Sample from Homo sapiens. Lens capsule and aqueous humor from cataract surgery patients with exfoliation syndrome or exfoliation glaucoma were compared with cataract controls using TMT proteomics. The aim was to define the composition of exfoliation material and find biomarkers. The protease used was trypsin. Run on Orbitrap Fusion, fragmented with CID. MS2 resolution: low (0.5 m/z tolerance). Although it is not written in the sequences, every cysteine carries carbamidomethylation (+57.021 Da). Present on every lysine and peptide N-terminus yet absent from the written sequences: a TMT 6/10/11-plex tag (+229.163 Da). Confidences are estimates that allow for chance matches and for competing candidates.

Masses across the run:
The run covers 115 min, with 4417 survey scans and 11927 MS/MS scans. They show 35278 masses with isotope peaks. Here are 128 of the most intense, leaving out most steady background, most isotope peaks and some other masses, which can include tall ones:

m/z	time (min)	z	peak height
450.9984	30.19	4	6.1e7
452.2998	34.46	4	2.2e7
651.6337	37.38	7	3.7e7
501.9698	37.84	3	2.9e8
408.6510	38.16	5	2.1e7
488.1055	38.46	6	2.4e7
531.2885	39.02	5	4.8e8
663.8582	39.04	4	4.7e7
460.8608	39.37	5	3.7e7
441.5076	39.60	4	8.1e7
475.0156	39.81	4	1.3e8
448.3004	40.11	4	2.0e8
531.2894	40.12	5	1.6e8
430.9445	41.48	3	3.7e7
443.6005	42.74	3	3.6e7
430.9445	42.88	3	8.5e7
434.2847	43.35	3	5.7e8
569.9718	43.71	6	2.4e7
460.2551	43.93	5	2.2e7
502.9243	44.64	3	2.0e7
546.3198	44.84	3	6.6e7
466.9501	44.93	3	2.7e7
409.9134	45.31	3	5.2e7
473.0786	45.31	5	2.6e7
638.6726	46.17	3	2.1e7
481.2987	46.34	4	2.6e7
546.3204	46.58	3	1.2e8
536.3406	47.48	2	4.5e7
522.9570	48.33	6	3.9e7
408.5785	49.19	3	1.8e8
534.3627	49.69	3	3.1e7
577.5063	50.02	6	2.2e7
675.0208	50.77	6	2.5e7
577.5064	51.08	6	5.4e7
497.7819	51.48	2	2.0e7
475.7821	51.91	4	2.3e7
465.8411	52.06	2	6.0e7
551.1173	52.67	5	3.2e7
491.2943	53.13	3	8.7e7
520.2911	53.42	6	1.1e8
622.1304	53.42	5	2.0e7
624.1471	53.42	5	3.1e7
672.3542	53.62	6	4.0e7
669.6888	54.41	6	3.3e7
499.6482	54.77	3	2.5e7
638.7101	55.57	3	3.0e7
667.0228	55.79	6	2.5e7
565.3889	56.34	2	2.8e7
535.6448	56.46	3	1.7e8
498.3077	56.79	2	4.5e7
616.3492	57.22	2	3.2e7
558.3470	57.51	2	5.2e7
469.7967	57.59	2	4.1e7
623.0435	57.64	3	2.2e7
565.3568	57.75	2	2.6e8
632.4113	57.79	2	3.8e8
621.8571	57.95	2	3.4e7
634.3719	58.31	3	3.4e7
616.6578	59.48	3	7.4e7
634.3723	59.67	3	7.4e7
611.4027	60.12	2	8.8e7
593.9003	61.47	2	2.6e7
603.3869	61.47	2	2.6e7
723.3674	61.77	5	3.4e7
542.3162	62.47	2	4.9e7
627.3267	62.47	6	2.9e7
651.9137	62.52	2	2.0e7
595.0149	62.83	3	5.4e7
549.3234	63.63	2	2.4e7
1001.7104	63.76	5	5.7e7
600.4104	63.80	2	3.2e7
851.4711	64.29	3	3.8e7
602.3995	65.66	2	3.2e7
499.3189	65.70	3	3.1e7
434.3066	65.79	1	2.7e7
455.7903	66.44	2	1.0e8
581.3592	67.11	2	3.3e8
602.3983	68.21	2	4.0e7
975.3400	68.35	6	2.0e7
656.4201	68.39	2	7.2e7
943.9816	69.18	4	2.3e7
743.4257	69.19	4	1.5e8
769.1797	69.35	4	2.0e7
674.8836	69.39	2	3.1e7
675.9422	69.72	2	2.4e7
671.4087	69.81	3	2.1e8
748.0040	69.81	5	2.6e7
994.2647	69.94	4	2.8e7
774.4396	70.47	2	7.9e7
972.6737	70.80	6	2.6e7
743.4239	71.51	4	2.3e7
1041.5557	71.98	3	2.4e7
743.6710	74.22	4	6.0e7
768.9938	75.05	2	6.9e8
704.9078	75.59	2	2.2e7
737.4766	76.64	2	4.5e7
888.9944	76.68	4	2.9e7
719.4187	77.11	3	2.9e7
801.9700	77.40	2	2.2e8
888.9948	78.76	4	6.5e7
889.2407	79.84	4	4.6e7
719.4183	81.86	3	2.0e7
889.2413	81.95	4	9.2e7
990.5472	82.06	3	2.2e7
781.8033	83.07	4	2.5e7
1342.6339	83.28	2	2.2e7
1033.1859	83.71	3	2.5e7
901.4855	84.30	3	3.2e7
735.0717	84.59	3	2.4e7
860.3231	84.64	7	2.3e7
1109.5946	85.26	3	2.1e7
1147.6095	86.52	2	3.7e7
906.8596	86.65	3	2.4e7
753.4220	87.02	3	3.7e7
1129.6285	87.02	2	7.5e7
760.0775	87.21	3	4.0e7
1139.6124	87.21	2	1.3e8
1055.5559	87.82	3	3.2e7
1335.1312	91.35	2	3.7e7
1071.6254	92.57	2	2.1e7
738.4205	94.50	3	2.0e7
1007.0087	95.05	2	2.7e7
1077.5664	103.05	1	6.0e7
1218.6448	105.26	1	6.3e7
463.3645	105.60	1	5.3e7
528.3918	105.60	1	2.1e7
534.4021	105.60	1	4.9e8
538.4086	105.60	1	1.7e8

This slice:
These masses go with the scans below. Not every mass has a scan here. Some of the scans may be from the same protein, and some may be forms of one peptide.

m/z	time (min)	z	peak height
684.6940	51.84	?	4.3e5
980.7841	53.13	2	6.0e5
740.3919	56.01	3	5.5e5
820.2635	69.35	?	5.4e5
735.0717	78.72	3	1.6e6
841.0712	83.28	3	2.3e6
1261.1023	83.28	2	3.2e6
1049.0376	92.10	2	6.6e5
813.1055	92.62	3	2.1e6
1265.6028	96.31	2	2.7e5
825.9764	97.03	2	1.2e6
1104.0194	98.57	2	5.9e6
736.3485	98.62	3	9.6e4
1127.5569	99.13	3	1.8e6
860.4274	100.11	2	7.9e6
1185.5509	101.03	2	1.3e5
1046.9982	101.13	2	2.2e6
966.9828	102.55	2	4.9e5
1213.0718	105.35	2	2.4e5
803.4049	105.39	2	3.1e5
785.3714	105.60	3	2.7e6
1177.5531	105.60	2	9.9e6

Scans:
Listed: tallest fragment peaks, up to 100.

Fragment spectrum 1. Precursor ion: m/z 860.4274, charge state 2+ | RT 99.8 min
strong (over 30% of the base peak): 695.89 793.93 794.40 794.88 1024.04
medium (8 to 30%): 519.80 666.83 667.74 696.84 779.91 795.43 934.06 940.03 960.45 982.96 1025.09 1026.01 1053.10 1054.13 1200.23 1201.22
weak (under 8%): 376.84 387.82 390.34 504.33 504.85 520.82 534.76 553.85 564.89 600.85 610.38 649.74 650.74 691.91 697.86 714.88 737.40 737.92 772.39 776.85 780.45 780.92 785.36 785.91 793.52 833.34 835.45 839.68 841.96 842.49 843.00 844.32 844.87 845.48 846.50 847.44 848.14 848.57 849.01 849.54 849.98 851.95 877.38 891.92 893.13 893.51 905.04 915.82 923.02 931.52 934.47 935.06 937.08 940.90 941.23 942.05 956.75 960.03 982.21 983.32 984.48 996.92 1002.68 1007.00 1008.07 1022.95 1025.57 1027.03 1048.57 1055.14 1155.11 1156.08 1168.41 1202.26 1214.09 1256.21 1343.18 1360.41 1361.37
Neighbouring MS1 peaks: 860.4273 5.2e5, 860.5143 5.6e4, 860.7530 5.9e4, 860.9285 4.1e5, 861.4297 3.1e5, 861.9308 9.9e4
Candidates, best first:
1. FSTMPFLFCNIN (confidence 99%)
Fragment matches:
| m/z | ion |
|---|---|
| 695.89 | b4 |
| 1024.04 | y8 |
| 1200.23 | b8 |
| 1025.09 | y8 13C |
| 1053.10 | b7 |
| 1201.22 | b8 13C |
| 666.83 | y5 |
| 1054.13 | b7 13C |
| 696.84 | b4 13C |
| 779.91 | y6 |
| 940.03 | b6 |
| 519.80 | y4 |
| 667.74 | y5 13C |
| 564.89 | b3 |
| 940.90 | b6 13C |
| 1155.11 | y9 |
| 520.82 | y4 13C |
| 1156.08 | y9 13C |
| 1256.21 | y10 |
| 1343.18 | y11 |
| 376.84 | b1 |

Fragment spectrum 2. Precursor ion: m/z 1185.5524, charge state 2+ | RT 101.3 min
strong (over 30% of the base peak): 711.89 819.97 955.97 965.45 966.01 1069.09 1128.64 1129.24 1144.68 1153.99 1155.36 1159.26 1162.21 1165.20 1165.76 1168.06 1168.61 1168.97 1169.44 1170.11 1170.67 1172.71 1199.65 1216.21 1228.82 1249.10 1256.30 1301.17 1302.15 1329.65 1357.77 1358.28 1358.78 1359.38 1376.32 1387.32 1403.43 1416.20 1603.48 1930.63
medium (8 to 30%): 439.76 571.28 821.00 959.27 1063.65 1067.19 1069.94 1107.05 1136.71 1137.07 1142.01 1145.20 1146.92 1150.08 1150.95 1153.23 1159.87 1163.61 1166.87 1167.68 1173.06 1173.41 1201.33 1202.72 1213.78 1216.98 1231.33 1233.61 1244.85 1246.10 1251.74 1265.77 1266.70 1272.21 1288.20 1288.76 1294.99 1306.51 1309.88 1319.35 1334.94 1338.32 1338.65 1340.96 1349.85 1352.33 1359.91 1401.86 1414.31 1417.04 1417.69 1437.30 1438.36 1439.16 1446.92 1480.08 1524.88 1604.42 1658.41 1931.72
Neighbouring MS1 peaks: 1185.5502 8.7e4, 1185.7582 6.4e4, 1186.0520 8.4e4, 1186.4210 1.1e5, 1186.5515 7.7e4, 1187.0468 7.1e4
Candidates, best first: no reliable match

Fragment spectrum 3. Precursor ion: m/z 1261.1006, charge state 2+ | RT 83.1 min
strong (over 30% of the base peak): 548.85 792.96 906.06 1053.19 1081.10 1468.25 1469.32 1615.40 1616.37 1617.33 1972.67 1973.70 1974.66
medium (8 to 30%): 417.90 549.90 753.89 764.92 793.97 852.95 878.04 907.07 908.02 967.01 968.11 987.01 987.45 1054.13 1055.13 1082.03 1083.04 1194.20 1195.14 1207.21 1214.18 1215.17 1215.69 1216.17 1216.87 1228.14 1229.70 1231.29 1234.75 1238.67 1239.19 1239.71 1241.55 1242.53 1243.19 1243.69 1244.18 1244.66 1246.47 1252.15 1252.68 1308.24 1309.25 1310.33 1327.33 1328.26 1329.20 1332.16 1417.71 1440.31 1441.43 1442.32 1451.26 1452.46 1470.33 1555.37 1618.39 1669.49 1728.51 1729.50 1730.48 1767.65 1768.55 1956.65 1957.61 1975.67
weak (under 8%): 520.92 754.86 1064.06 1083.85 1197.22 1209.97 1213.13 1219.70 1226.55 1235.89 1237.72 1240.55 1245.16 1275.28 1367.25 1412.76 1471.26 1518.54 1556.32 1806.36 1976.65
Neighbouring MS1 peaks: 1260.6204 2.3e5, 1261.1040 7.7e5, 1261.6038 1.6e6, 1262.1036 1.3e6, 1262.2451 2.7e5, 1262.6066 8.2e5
Candidates, best first:
1. STMPFLFCNINNVCNFASR (confidence 99%)
Fragment matches:
| m/z | ion |
|---|---|
| 1972.67 | y16 |
| 548.85 | b3 |
| 1615.40 | y13 |
| 1053.19 | b7 |
| 906.06 | b6 |
| 1468.25 | y12 |
| 792.96 | b5 |
| 1081.10 | y9 |
| 1309.25 | b9-18 |
| 1082.03 | y9 13C |
| 907.07 | b6 13C |
| 1054.13 | b7 13C |
| 753.89 | y6 |
| 967.01 | y8 |
| 1308.24 | y11 |
| 1440.31 | b10 |
| 793.97 | b5 13C |
| 417.90 | b2 |
| 1327.33 | b9 |
| 1328.26 | b9 13C |
| 1728.51 | y14 |
| 878.04 | a6 |
| 1194.20 | y10 |
| 764.92 | a5 |
| 852.95 | y7 |
| 1451.26 | y12-17 |
| 1767.65 | b13 |
| 1310.33 | b9-18 13C |
| 968.11 | y8 13C |
| 549.90 | b3 13C |
| 520.92 | a3 |
| 1213.13 | b8 |
| 1064.06 | y9-17 |
| 754.86 | y6 13C |

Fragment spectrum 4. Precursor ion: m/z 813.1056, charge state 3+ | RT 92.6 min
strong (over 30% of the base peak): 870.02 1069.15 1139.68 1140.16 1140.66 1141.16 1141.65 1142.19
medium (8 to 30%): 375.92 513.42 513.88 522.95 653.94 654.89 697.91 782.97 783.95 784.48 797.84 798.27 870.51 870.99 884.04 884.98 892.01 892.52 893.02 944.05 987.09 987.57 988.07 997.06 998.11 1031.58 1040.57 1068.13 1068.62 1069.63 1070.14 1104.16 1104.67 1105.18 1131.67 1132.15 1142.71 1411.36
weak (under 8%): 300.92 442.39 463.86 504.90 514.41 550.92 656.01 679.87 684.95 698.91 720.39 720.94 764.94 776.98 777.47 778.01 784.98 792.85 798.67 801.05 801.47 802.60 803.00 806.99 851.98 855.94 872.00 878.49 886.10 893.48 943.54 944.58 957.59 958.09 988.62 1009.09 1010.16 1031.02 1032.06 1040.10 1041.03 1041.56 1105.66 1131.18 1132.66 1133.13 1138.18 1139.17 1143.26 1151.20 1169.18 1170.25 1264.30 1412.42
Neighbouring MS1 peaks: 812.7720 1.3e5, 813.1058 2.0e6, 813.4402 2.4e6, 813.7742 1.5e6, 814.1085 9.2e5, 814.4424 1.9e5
Candidates, best first:
1. AYSFWLATIERSEMFK (confidence 99%)
Fragment matches:
| m/z | ion |
|---|---|
| 1069.15 | y15^2+ |
| 870.02 | y5 |
| 653.94 | y3 |
| 884.04 | b5 |
| 892.52 | b13^2+ |
| 987.57 | y14^2+ |
| 1068.13 | b7 |
| 997.06 | b6 |
| 513.42 | y6^2+ |
| 697.91 | b4 |
| 782.97 | y4 |
| 884.98 | b5 13C |
| 998.11 | b6 13C |
| 522.95 | y2 |
| 784.48 | b11^2+ |
| 1031.58 | b15^2+ |
| 654.89 | y3 13C |
| 944.05 | y13^2+ |
| 1411.36 | b10 |
| 375.92 | y1 |
| 870.51 | y12^2+ |
| 698.91 | b4 13C |
| 1169.18 | b8 |
| 957.59 | b14^2+ |
| 1412.42 | b10 13C |
| 1009.09 | y6-17 |
| 550.92 | b3 |
| 1138.18 | y7-17 |
| 463.86 | b2 |
| 1151.20 | b8-18 |
| 300.92 | b1 |
| 1010.16 | y6-17 13C |
| 684.95 | y9^2+ |
| 1170.25 | b8 13C |
| 1264.30 | b9-18 |

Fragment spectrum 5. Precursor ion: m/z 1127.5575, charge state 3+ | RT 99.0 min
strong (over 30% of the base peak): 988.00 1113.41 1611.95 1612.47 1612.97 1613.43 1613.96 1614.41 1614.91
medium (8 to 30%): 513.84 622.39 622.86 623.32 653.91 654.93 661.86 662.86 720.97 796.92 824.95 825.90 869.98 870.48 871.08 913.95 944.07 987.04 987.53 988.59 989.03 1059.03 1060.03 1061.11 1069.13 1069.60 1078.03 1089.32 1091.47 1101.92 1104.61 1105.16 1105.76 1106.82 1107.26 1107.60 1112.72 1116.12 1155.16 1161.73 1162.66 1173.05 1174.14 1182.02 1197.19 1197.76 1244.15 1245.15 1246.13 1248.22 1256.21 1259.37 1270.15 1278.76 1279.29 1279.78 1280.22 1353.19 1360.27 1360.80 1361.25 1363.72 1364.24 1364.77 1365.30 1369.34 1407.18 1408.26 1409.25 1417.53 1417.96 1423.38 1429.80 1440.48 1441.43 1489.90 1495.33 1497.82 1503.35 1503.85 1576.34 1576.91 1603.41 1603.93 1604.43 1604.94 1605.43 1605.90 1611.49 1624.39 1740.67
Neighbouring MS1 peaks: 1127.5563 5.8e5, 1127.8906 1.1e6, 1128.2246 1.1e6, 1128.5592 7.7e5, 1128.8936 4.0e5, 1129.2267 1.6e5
Compared with scan 4, this peptide measures about 943.36 Da heavier. Recurring here: that scan's y3 and y5. Shifted by that mass, divided by the ion's charge: scan 4's b1 to 1244.15 (b9 here), b2 to 1407.18 (b10 here), b13^2+ to 1363.72 (b21^2+ here).
Candidates, best first:
1. GTCNYYANAYSFWLATIERSEMFK (confidence 99%)
Fragment matches:
| m/z | ion |
|---|---|
| 1113.41 | b17^2+ |
| 988.00 | b6 |
| 824.95 | b5 |
| 1059.03 | b7 |
| 869.98 | y5 |
| 1244.15 | b9 |
| 653.91 | y3 |
| 1440.48 | y10 |
| 1060.03 | b7 13C |
| 1441.43 | y10 13C |
| 661.86 | b4 |
| 1155.16 | y7 or b8-18 |
| 987.04 | y14^2+ |
| 825.90 | b5 13C |
| 1173.05 | b8 |
| 1174.14 | b8 13C |
| 1245.15 | b9 13C |
| 1407.18 | b10 |
| 1363.72 | b21^2+ |
| 1423.38 | y10-17 |
| 1369.34 | y9 |
| 913.95 | b13^2+ |

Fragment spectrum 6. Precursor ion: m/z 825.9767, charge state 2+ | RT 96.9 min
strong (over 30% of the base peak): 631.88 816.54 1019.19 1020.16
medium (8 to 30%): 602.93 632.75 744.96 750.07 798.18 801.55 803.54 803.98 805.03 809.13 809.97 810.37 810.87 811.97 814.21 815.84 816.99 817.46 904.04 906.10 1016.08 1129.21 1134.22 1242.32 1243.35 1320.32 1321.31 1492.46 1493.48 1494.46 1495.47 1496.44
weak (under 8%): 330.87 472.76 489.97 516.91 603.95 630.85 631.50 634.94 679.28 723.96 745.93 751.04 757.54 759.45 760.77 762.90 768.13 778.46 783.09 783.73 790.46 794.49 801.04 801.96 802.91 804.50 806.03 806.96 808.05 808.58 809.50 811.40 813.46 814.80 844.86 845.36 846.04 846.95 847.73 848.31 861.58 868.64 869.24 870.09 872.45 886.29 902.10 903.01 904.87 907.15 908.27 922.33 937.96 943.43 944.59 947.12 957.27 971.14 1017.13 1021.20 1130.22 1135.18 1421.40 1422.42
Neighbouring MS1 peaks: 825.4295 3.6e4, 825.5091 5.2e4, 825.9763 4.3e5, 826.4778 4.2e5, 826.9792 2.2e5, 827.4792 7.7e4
Candidates, best first:
1. TWDLTGLLLFSR (confidence 95%)
Fragment matches:
| m/z | ion |
|---|---|
| 1019.19 | y9 |
| 631.88 | b3 |
| 1020.16 | y9 13C |
| 816.54 | precursor-18^2+ |
| 906.10 | y8 |
| 632.75 | b3 13C |
| 1016.08 | b7 |
| 1129.21 | b8 |
| 1320.32 | y11 |
| 1242.32 | b9 |
| 1321.31 | y11 13C |
| 805.03 | y7 |
| 744.96 | b4 |
| 1243.35 | b9 13C |
| 1134.22 | y10 |
| 903.01 | b6 |
| 1017.13 | b7 13C |
| 1135.18 | y10 13C |
| 1130.22 | b8 13C |
| 634.94 | y5 |
| 907.15 | y8 13C |
| 806.03 | y7 13C |
| 516.91 | b2 |
| 745.93 | b4 13C |
| 330.87 | b1 |

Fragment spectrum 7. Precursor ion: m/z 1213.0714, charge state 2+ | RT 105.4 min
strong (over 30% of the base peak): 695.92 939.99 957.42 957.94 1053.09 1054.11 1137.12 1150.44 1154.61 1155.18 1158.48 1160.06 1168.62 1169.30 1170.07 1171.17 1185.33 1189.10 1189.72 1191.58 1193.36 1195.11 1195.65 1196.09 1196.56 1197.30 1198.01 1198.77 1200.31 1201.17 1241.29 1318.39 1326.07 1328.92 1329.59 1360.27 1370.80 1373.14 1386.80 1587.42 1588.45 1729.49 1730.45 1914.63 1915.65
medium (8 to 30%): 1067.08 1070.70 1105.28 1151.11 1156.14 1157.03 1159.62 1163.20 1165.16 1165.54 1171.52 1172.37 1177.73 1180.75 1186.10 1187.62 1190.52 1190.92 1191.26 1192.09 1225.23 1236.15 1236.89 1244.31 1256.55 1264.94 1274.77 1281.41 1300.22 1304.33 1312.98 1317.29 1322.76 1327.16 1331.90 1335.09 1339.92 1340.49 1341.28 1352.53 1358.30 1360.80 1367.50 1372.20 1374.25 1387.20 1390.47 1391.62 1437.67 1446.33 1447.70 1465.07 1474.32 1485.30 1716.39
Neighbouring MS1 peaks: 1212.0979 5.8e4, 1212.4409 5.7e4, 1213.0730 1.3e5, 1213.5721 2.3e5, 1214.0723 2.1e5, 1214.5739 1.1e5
Compared with scan 1, this peptide measures about 705.29 Da heavier. The peaks in common include that scan's b4, b7 and b8. Shifted by that mass: that scan's y4 to 1225.23 (y10 here), y5 to 1372.20 (y11 here), y6 to 1485.30 (y12 here), y8 to 1729.49 (y14 here).
Candidates, best first:
1. FSTMPFLFCNINNVCNFA (confidence 65%)
Fragment matches:
| m/z | ion |
|---|---|
| 695.92 | b4 |
| 1587.42 | b11 |
| 1200.31 | b8 |
| 1053.09 | b7 |
| 1201.17 | b8 13C |
| 1914.63 | b14 |
| 1729.49 | y14 |
| 1915.65 | b14 13C |
| 1588.45 | b11 13C |
| 1054.11 | b7 13C |
| 1360.27 | b9 |
| 1730.45 | y14 13C |
| 1372.20 | y11 |
| 1474.32 | b10 |
| 1225.23 | y10 |
| 1485.30 | y12 |

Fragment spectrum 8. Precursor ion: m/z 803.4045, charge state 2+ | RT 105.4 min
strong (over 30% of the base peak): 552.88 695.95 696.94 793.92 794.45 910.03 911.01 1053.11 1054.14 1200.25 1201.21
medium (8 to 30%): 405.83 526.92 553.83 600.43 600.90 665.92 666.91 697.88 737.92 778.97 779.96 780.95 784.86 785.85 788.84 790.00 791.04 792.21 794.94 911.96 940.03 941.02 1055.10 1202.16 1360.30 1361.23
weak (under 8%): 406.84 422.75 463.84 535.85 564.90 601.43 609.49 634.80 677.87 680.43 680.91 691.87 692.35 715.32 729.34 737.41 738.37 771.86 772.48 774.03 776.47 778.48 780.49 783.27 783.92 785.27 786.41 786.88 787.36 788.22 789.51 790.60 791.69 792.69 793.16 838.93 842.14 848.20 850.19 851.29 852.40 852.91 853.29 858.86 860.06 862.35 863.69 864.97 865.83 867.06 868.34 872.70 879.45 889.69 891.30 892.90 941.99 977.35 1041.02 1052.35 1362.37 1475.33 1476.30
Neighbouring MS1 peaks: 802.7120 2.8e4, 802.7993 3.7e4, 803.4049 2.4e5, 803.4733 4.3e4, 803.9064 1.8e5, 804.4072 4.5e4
Against scan 1, this peptide measures about 114.05 Da lighter. Shared peaks include that scan's b3, b4, b6, b7 and b8. Shifted by that mass: that scan's y4 to 405.83 (y3 here), y5 to 552.88 (y4 here), y6 to 665.92 (y5 here), y8 to 910.03 (y7 here), y9 to 1041.02 (y8 here).
Candidates, best first:
1. FSTMPFLFCNI (confidence 99%)
Fragment matches:
| m/z | ion |
|---|---|
| 695.95 | b4 |
| 910.03 | y7 |
| 1053.11 | b7 |
| 1200.25 | b8 |
| 1054.14 | b7 13C |
| 793.92 | precursor-18^2+ |
| 911.01 | y7 13C |
| 1201.21 | b8 13C |
| 696.94 | b4 13C |
| 552.88 | y4 |
| 940.03 | b6 |
| 405.83 | y3 |
| 665.92 | y5 |
| 941.02 | b6 13C |
| 1360.30 | b9 |
| 553.83 | y4 13C |
| 677.87 | b4-18 |
| 564.90 | b3 |
| 1041.02 | y8 |
| 406.84 | y3 13C |
| 535.85 | y4-17 |
| 463.84 | b2 |

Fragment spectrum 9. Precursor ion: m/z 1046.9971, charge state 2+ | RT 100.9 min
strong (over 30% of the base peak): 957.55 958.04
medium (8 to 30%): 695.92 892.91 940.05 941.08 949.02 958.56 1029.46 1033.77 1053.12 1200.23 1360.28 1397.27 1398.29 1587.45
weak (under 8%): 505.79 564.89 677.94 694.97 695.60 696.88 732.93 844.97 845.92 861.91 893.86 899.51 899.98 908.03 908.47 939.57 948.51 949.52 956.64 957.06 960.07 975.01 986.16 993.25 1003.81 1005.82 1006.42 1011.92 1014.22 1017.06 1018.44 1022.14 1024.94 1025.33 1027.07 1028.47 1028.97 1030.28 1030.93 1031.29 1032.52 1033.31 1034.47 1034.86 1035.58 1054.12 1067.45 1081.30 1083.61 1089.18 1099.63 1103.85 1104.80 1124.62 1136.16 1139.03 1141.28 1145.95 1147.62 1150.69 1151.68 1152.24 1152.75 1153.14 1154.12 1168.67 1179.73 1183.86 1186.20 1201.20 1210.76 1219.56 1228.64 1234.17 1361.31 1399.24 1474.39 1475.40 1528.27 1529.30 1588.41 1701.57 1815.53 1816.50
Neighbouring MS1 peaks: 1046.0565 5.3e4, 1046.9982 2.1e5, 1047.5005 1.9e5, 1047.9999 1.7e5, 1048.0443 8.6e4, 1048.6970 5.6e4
Against scan 1, the neutral mass is about 373.14 Da heavier. The peaks in common include that scan's b3, b4, b6, b7 and b8. Moved by the same mass: that scan's y4 to 892.91 (y7 here), y6 to 1153.14 (y9 here), y8 to 1397.27 (y11 here), y9 to 1528.27 (y12 here).
Candidates, best first:
1. FSTMPFLFCNINNVC (confidence 99%)
Fragment matches:
| m/z | ion |
|---|---|
| 1397.27 | y11 |
| 695.92 | b4 |
| 1398.29 | y11 13C |
| 1200.23 | b8 |
| 892.91 | y7 |
| 940.05 | b6 |
| 1587.45 | b11 |
| 941.08 | b6 13C |
| 1360.28 | b9 |
| 1053.12 | b7 |
| 1201.20 | b8 13C |
| 696.88 | b4 13C |
| 564.89 | b3 |
| 1588.41 | b11 13C |
| 1153.14 | y9 |
| 1701.57 | b12 |
| 505.79 | y4 |
| 893.86 | y7 13C |
| 1054.12 | b7 13C |
| 677.94 | b4-18 |
| 1528.27 | y12 |
| 1816.50 | b13 13C |
| 1529.30 | y12 13C |
| 1136.16 | y9-17 |
| 1361.31 | b9 13C |
| 1815.53 | b13 |
| 732.93 | y6 |
| 1474.39 | b10 |
| 1475.40 | b10 13C |

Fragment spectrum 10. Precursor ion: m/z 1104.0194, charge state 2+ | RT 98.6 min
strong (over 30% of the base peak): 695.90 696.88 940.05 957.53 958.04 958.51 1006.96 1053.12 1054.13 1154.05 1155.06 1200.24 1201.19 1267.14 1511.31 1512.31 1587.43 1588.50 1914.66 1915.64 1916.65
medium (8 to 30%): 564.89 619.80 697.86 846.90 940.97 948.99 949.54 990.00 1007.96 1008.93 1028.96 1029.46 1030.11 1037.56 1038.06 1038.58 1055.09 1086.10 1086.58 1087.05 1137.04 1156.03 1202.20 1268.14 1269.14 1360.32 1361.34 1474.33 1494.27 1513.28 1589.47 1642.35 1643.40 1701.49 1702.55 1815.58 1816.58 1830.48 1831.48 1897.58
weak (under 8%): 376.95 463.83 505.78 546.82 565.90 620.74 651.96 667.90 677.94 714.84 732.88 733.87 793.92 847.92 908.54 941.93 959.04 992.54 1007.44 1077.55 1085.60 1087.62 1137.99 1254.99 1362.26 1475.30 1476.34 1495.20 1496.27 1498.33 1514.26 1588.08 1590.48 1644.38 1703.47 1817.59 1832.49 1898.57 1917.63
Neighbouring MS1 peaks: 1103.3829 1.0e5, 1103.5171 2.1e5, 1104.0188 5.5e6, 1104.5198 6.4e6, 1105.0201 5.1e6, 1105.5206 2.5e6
Relative to scan 9, this peptide measures about 114.04 Da heavier. Shared peaks include scan 9's b6, b7, b8, b9, b10, b11, b12 and b13. Moved by the same mass: scan 9's y4 to 619.80 (y5 here), y6 to 846.90 (y7 here), y7 to 1006.96 (y8 here), y9 to 1267.14 (y10 here), y11 to 1511.31 (y12 here).
Candidates, best first:
1. FSTMPFLFCNINNVCN (confidence 99%)
Fragment matches:
| m/z | ion |
|---|---|
| 695.90 | b4 |
| 1511.31 | y12 |
| 1053.12 | b7 |
| 1512.31 | y12 13C |
| 1200.24 | b8 |
| 1154.05 | y9 |
| 1006.96 | y8 |
| 1201.19 | b8 13C |
| 1915.64 | b14 13C |
| 940.05 | b6 |
| 1054.13 | b7 13C |
| 1587.43 | b11 |
| 1914.66 | b14 |
| 696.88 | b4 13C |
| 1155.06 | y9 13C |
| 1267.14 | y10 |
| 1360.32 | b9 |
| 940.97 | b6 13C |
| 564.89 | b3 |
| 619.80 | y5 |
| 846.90 | y7 |
| 1361.34 | b9 13C |
| 1268.14 | y10 13C |
| 1701.49 | b12 |
| 1816.58 | b13 13C |
| 1642.35 | y13 |
| 1702.55 | b12 13C |
| 1831.48 | y15 13C |
| 990.00 | y8-17 |
| 1815.58 | b13 |
| 1494.27 | y12-17 |
| 1137.04 | y9-17 |
| 1897.58 | b14-17 |
| 1830.48 | y15 |
| 1474.33 | b10 |
| 1475.30 | b10 13C |
| 620.74 | y5 13C |
| 677.94 | b4-18 |
| 1495.20 | y12-17 13C |
| 847.92 | y7 13C |
| 667.90 | a4 |
| 376.95 | b1 |
| 1898.57 | b14-17 13C |
| 546.82 | b3-18 |
| 463.83 | b2 |
| 732.88 | y6 |
| 714.84 | y6-18 |
| 565.90 | b3 13C |
| 505.78 | y4 |
| 1137.99 | y9-17 13C |

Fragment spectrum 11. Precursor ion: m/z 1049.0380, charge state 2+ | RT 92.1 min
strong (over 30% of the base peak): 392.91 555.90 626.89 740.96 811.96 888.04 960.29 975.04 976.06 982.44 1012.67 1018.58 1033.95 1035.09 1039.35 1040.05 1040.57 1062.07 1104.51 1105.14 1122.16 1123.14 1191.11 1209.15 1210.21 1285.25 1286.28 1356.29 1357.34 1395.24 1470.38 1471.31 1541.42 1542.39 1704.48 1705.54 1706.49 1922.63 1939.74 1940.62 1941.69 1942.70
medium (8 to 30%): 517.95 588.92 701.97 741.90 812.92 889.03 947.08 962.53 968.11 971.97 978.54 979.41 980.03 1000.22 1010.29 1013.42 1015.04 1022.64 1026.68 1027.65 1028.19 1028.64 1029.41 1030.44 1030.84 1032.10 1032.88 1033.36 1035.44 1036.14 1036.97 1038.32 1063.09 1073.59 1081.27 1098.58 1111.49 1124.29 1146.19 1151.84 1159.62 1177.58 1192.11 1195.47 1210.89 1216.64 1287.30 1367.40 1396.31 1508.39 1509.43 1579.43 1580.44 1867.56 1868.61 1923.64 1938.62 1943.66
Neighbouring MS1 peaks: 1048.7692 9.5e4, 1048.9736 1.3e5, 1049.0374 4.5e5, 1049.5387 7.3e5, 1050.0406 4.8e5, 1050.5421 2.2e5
Candidates, best first:
1. YYANAYSFWLATIER (confidence 99%)
Fragment matches:
| m/z | ion |
|---|---|
| 1285.25 | y10 |
| 1705.54 | y14 13C |
| 975.04 | b6 |
| 811.96 | b5 |
| 740.96 | b4 |
| 1704.48 | y14 |
| 1470.38 | y12 |
| 1122.16 | y9 |
| 1286.28 | y10 13C |
| 1471.31 | y12 13C |
| 1356.29 | y11 |
| 1541.42 | y13 |
| 1542.39 | y13 13C |
| 1209.15 | b8 |
| 555.90 | b2 |
| 1210.21 | b8 13C |
| 626.89 | b3 |
| 888.04 | y7 |
| 1357.34 | y11 13C |
| 1123.14 | y9 13C |
| 1062.07 | b7 |
| 1395.24 | b9 |
| 976.06 | b6 13C |
| 392.91 | b1 |
| 1922.63 | b14 |
| 741.90 | b4 13C |
| 812.92 | b5 13C |
| 1508.39 | b10 |
| 1396.31 | b9 13C |
| 701.97 | y6 |
| 1063.09 | b7 13C |
| 588.92 | y5 |
| 1923.64 | b14 13C |
| 947.08 | a6 |
| 1580.44 | b11 13C |
| 1509.43 | b10 13C |
| 1579.43 | b11 |
| 517.95 | y4 |
| 889.03 | y7 13C |

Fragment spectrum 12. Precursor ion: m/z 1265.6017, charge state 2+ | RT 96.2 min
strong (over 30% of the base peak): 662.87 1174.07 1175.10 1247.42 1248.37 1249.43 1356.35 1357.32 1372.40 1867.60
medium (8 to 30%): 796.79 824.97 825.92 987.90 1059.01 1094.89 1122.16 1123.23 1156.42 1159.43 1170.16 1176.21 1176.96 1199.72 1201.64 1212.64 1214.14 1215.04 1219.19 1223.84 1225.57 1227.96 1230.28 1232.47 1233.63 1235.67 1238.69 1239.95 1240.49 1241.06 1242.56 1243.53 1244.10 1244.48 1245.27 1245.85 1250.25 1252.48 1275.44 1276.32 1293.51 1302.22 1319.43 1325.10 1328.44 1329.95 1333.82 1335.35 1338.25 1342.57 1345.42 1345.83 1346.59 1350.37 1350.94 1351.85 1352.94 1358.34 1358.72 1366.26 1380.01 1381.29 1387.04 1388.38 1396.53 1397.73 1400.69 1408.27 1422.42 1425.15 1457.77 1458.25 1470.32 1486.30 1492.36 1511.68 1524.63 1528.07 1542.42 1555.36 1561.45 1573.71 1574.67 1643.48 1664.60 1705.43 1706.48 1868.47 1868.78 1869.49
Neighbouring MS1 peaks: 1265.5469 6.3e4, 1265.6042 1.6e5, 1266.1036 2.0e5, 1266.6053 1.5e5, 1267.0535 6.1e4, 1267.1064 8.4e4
Candidates, best first: none found

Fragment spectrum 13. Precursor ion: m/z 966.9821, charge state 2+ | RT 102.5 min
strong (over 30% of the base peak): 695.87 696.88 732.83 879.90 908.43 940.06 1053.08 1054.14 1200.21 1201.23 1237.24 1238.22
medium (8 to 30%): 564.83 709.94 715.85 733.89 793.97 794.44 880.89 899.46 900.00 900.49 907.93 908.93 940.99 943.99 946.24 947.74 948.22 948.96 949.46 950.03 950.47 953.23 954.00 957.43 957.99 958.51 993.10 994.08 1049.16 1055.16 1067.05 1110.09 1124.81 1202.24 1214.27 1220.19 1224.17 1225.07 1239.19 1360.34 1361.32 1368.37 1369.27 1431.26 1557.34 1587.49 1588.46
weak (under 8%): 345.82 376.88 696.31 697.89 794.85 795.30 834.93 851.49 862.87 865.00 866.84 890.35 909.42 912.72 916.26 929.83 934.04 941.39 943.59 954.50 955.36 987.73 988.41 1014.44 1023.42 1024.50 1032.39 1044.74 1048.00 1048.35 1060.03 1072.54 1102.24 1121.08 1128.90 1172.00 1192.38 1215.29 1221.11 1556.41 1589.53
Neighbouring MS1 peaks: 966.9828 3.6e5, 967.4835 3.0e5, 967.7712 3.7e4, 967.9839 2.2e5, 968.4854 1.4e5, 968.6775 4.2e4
Compared with scan 9, the neutral mass is about 160.03 Da lighter. Recurring here: scan 9's b3, b4, b6, b7, b8, b9 and b11. Shifted by that mass: scan 9's y4 to 345.82 (y3 here), y9 to 993.10 (y8 here), y11 to 1237.24 (y10 here), y12 to 1368.37 (y11 here).
Candidates, best first:
1. FSTMPFLFCNINNV (confidence 98%)
Fragment matches:
| m/z | ion |
|---|---|
| 695.87 | b4 |
| 1237.24 | y10 |
| 1200.21 | b8 |
| 1053.08 | b7 |
| 1238.22 | y10 13C |
| 1054.14 | b7 13C |
| 940.06 | b6 |
| 1201.23 | b8 13C |
| 1588.46 | b11 13C |
| 1587.49 | b11 |
| 993.10 | y8 |
| 564.83 | b3 |
| 940.99 | b6 13C |
| 1368.37 | y11 |
| 1360.34 | b9 |
| 1361.32 | b9 13C |
| 1369.27 | y11 13C |
| 994.08 | y8 13C |
| 715.85 | y6-17 |
| 1220.19 | y10-17 |
| 1221.11 | y10-17 13C |
| 376.88 | b1 |
| 1556.41 | y13 |
| 345.82 | y3 |

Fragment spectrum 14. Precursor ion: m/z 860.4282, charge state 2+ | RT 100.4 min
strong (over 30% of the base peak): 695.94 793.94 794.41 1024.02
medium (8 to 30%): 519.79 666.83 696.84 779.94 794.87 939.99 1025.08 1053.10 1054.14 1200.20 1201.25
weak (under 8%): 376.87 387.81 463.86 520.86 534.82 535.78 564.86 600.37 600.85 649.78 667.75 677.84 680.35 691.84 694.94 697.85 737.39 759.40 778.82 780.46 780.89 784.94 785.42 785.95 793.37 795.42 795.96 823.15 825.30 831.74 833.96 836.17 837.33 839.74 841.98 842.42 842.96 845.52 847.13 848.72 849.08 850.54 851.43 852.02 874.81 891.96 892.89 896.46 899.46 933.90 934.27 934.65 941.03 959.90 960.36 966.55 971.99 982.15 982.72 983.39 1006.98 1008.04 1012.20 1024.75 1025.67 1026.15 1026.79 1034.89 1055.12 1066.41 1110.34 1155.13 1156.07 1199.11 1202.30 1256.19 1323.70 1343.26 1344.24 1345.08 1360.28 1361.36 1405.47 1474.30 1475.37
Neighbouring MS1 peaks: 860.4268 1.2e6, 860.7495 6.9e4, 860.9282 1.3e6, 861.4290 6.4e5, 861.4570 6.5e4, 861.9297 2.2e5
Same precursor as scan 1. Recurring here: that scan's b8, y4, y5, y6, y8, y9, y10 and y11.
Candidates, best first:
1. FSTMPFLFCNIN (confidence 99%)
Fragment matches:
| m/z | ion |
|---|---|
| 1024.02 | y8 |
| 695.94 | b4 |
| 1053.10 | b7 |
| 1200.20 | b8 |
| 666.83 | y5 |
| 779.94 | y6 |
| 1054.14 | b7 13C |
| 1201.25 | b8 13C |
| 696.84 | b4 13C |
| 939.99 | b6 |
| 519.79 | y4 |
| 564.86 | b3 |
| 1360.28 | b9 |
| 1361.36 | b9 13C |
| 1155.13 | y9 |
| 941.03 | b6 13C |
| 1474.30 | b10 |
| 667.75 | y5 13C |
| 1343.26 | y11 |
| 649.78 | y5-17 |
| 463.86 | b2 |
| 376.87 | b1 |
| 1256.19 | y10 |
| 1156.07 | y9 13C |
| 1475.37 | b10 13C |
| 1344.24 | y11 13C |
| 520.86 | y4 13C |

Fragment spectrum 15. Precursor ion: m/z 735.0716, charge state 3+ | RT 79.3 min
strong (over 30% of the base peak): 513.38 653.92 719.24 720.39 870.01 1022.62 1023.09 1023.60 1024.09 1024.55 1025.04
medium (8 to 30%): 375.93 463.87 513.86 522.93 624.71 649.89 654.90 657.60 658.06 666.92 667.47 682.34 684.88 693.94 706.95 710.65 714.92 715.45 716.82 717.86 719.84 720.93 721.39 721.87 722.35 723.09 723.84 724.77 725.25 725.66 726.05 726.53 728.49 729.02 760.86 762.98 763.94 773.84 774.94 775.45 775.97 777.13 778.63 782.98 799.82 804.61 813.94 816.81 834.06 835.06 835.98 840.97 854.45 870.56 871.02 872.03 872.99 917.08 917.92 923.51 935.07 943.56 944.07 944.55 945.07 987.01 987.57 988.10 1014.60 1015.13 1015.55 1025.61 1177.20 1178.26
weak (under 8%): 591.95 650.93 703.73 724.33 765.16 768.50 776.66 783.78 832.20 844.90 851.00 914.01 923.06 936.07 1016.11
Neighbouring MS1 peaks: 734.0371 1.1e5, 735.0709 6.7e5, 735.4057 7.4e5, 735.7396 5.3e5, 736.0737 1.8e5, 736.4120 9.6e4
Compared with scan 4, this peptide measures about 234.10 Da lighter. Recurring here: that scan's y1, y2, y3, y4, y5, y6^2+ and y13^2+. Shifted by that mass: scan 4's b4 to 463.87 (b2 here), b5 to 649.89 (b3 here), b6 to 762.98 (b4 here), b7 to 834.06 (b5 here), b8 to 935.07 (b6 here).
Candidates, best first:
1. SFWLATIERSEMFK (confidence 99%)
Fragment matches:
| m/z | ion |
|---|---|
| 870.01 | y5 |
| 720.39 | y10^2+ |
| 513.38 | y6^2+ |
| 653.92 | y3 |
| 666.92 | b9^2+ |
| 774.94 | b11^2+ |
| 762.98 | b4 |
| 777.13 | y11^2+ |
| 834.06 | b5 |
| 649.89 | b3 |
| 1177.20 | b8 |
| 935.07 | b6 |
| 522.93 | y2 |
| 943.56 | y13^2+ |
| 375.93 | y1 |
| 654.90 | y3 13C |
| 782.98 | y4 |
| 463.87 | b2 |
| 1178.26 | b8 13C |
| 710.65 | b10^2+ |
| 936.07 | b6 13C |
| 650.93 | b3 13C |
| 914.01 | b13^2+ |

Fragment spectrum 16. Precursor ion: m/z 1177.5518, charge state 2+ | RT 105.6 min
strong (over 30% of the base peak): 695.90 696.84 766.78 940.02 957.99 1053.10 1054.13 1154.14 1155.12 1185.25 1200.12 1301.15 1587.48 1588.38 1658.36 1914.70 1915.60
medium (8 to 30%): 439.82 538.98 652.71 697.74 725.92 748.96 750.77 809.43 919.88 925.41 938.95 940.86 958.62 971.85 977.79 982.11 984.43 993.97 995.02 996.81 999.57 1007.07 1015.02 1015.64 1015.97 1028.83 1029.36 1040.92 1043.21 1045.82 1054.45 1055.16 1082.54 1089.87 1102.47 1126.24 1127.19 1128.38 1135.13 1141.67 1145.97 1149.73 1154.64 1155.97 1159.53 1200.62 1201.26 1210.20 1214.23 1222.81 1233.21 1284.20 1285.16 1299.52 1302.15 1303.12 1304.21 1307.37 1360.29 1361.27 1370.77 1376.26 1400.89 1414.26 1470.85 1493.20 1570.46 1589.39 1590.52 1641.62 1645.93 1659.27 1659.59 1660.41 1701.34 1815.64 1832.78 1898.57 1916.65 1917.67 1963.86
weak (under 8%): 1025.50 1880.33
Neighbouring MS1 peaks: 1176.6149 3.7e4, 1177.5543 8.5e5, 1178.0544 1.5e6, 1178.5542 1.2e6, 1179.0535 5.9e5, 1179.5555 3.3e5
Compared with scan 10, this peptide measures about 147.06 Da heavier. The peaks in common include scan 10's b4, b6, b7, b9, b11, b12, b13 and b14. Moved by the same mass: scan 10's y7 to 993.97 (y8 here), y8 to 1154.14 (y9 here), y9 to 1301.15 (y10 here), y10 to 1414.26 (y11 here), y12 to 1658.36 (y13 here).
Candidates, best first:
1. FSTMPFLFCNINNVCNF (confidence 99%)
Fragment matches:
| m/z | ion |
|---|---|
| 1053.10 | b7 |
| 695.90 | b4 |
| 1658.36 | y13 |
| 1587.48 | b11 |
| 1915.60 | b14 13C |
| 1054.13 | b7 13C |
| 1588.38 | b11 13C |
| 940.02 | b6 |
| 696.84 | b4 13C |
| 1914.70 | b14 |
| 1301.15 | y10 |
| 1154.14 | y9 |
| 1414.26 | y11 |
| 1659.27 | y13 13C |
| 1360.29 | b9 |
| 1361.27 | b9 13C |
| 1701.34 | b12 |
| 439.82 | y3 |
| 1284.20 | y10-17 |
| 1302.15 | y10 13C |
| 748.96 | y6-18 |
| 940.86 | b6 13C |
| 1570.46 | b11-17 |
| 1285.16 | y10-17 13C |
| 993.97 | y8 |
| 538.98 | y4 |
| 1815.64 | b13 |
| 995.02 | y8 13C |

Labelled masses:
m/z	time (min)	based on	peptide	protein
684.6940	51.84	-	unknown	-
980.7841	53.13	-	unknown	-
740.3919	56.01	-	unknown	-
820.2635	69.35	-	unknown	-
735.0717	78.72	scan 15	SFWLATIERSEMFK	COL4A1
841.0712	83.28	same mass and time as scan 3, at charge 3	STMPFLFCNINNVCNFASR	COL4A1
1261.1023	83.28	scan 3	STMPFLFCNINNVCNFASR	COL4A1
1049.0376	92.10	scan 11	YYANAYSFWLATIER	COL4A1
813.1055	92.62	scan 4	AYSFWLATIERSEMFK	COL4A1
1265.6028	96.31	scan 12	unknown	-
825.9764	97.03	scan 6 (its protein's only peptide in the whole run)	TWDLTGLLLFSR	CNTNAP1 (rests on one peptide)
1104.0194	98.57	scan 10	FSTMPFLFCNINNVCN	COL4A1
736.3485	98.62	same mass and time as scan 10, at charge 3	FSTMPFLFCNINNVCN	COL4A1
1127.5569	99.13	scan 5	GTCNYYANAYSFWLATIERSEMFK	COL4A1
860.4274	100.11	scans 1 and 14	FSTMPFLFCNIN	COL4A1
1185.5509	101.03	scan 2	unknown	-
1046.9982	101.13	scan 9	FSTMPFLFCNINNVC	COL4A1
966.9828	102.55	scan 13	FSTMPFLFCNINNV	COL4A1
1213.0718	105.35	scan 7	FSTMPFLFCNINNVCNFA (uncertain)	COL4A1, if the peptide is right
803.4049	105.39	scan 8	FSTMPFLFCNI	COL4A1
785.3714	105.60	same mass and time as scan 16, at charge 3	FSTMPFLFCNINNVCNF	COL4A1
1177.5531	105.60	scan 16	FSTMPFLFCNINNVCNF	COL4A1

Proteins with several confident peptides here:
- Scans 1, 3, 4, 5, 8, 9, 10, 11, 13, 14, 15 and 16: 11 peptides of Collagen alpha-1(IV) chain (COL4A1, P02462). These scans cover residues 1497-1516 and 1620-1643 of its 1669 residues. Scan 7 may belong here too.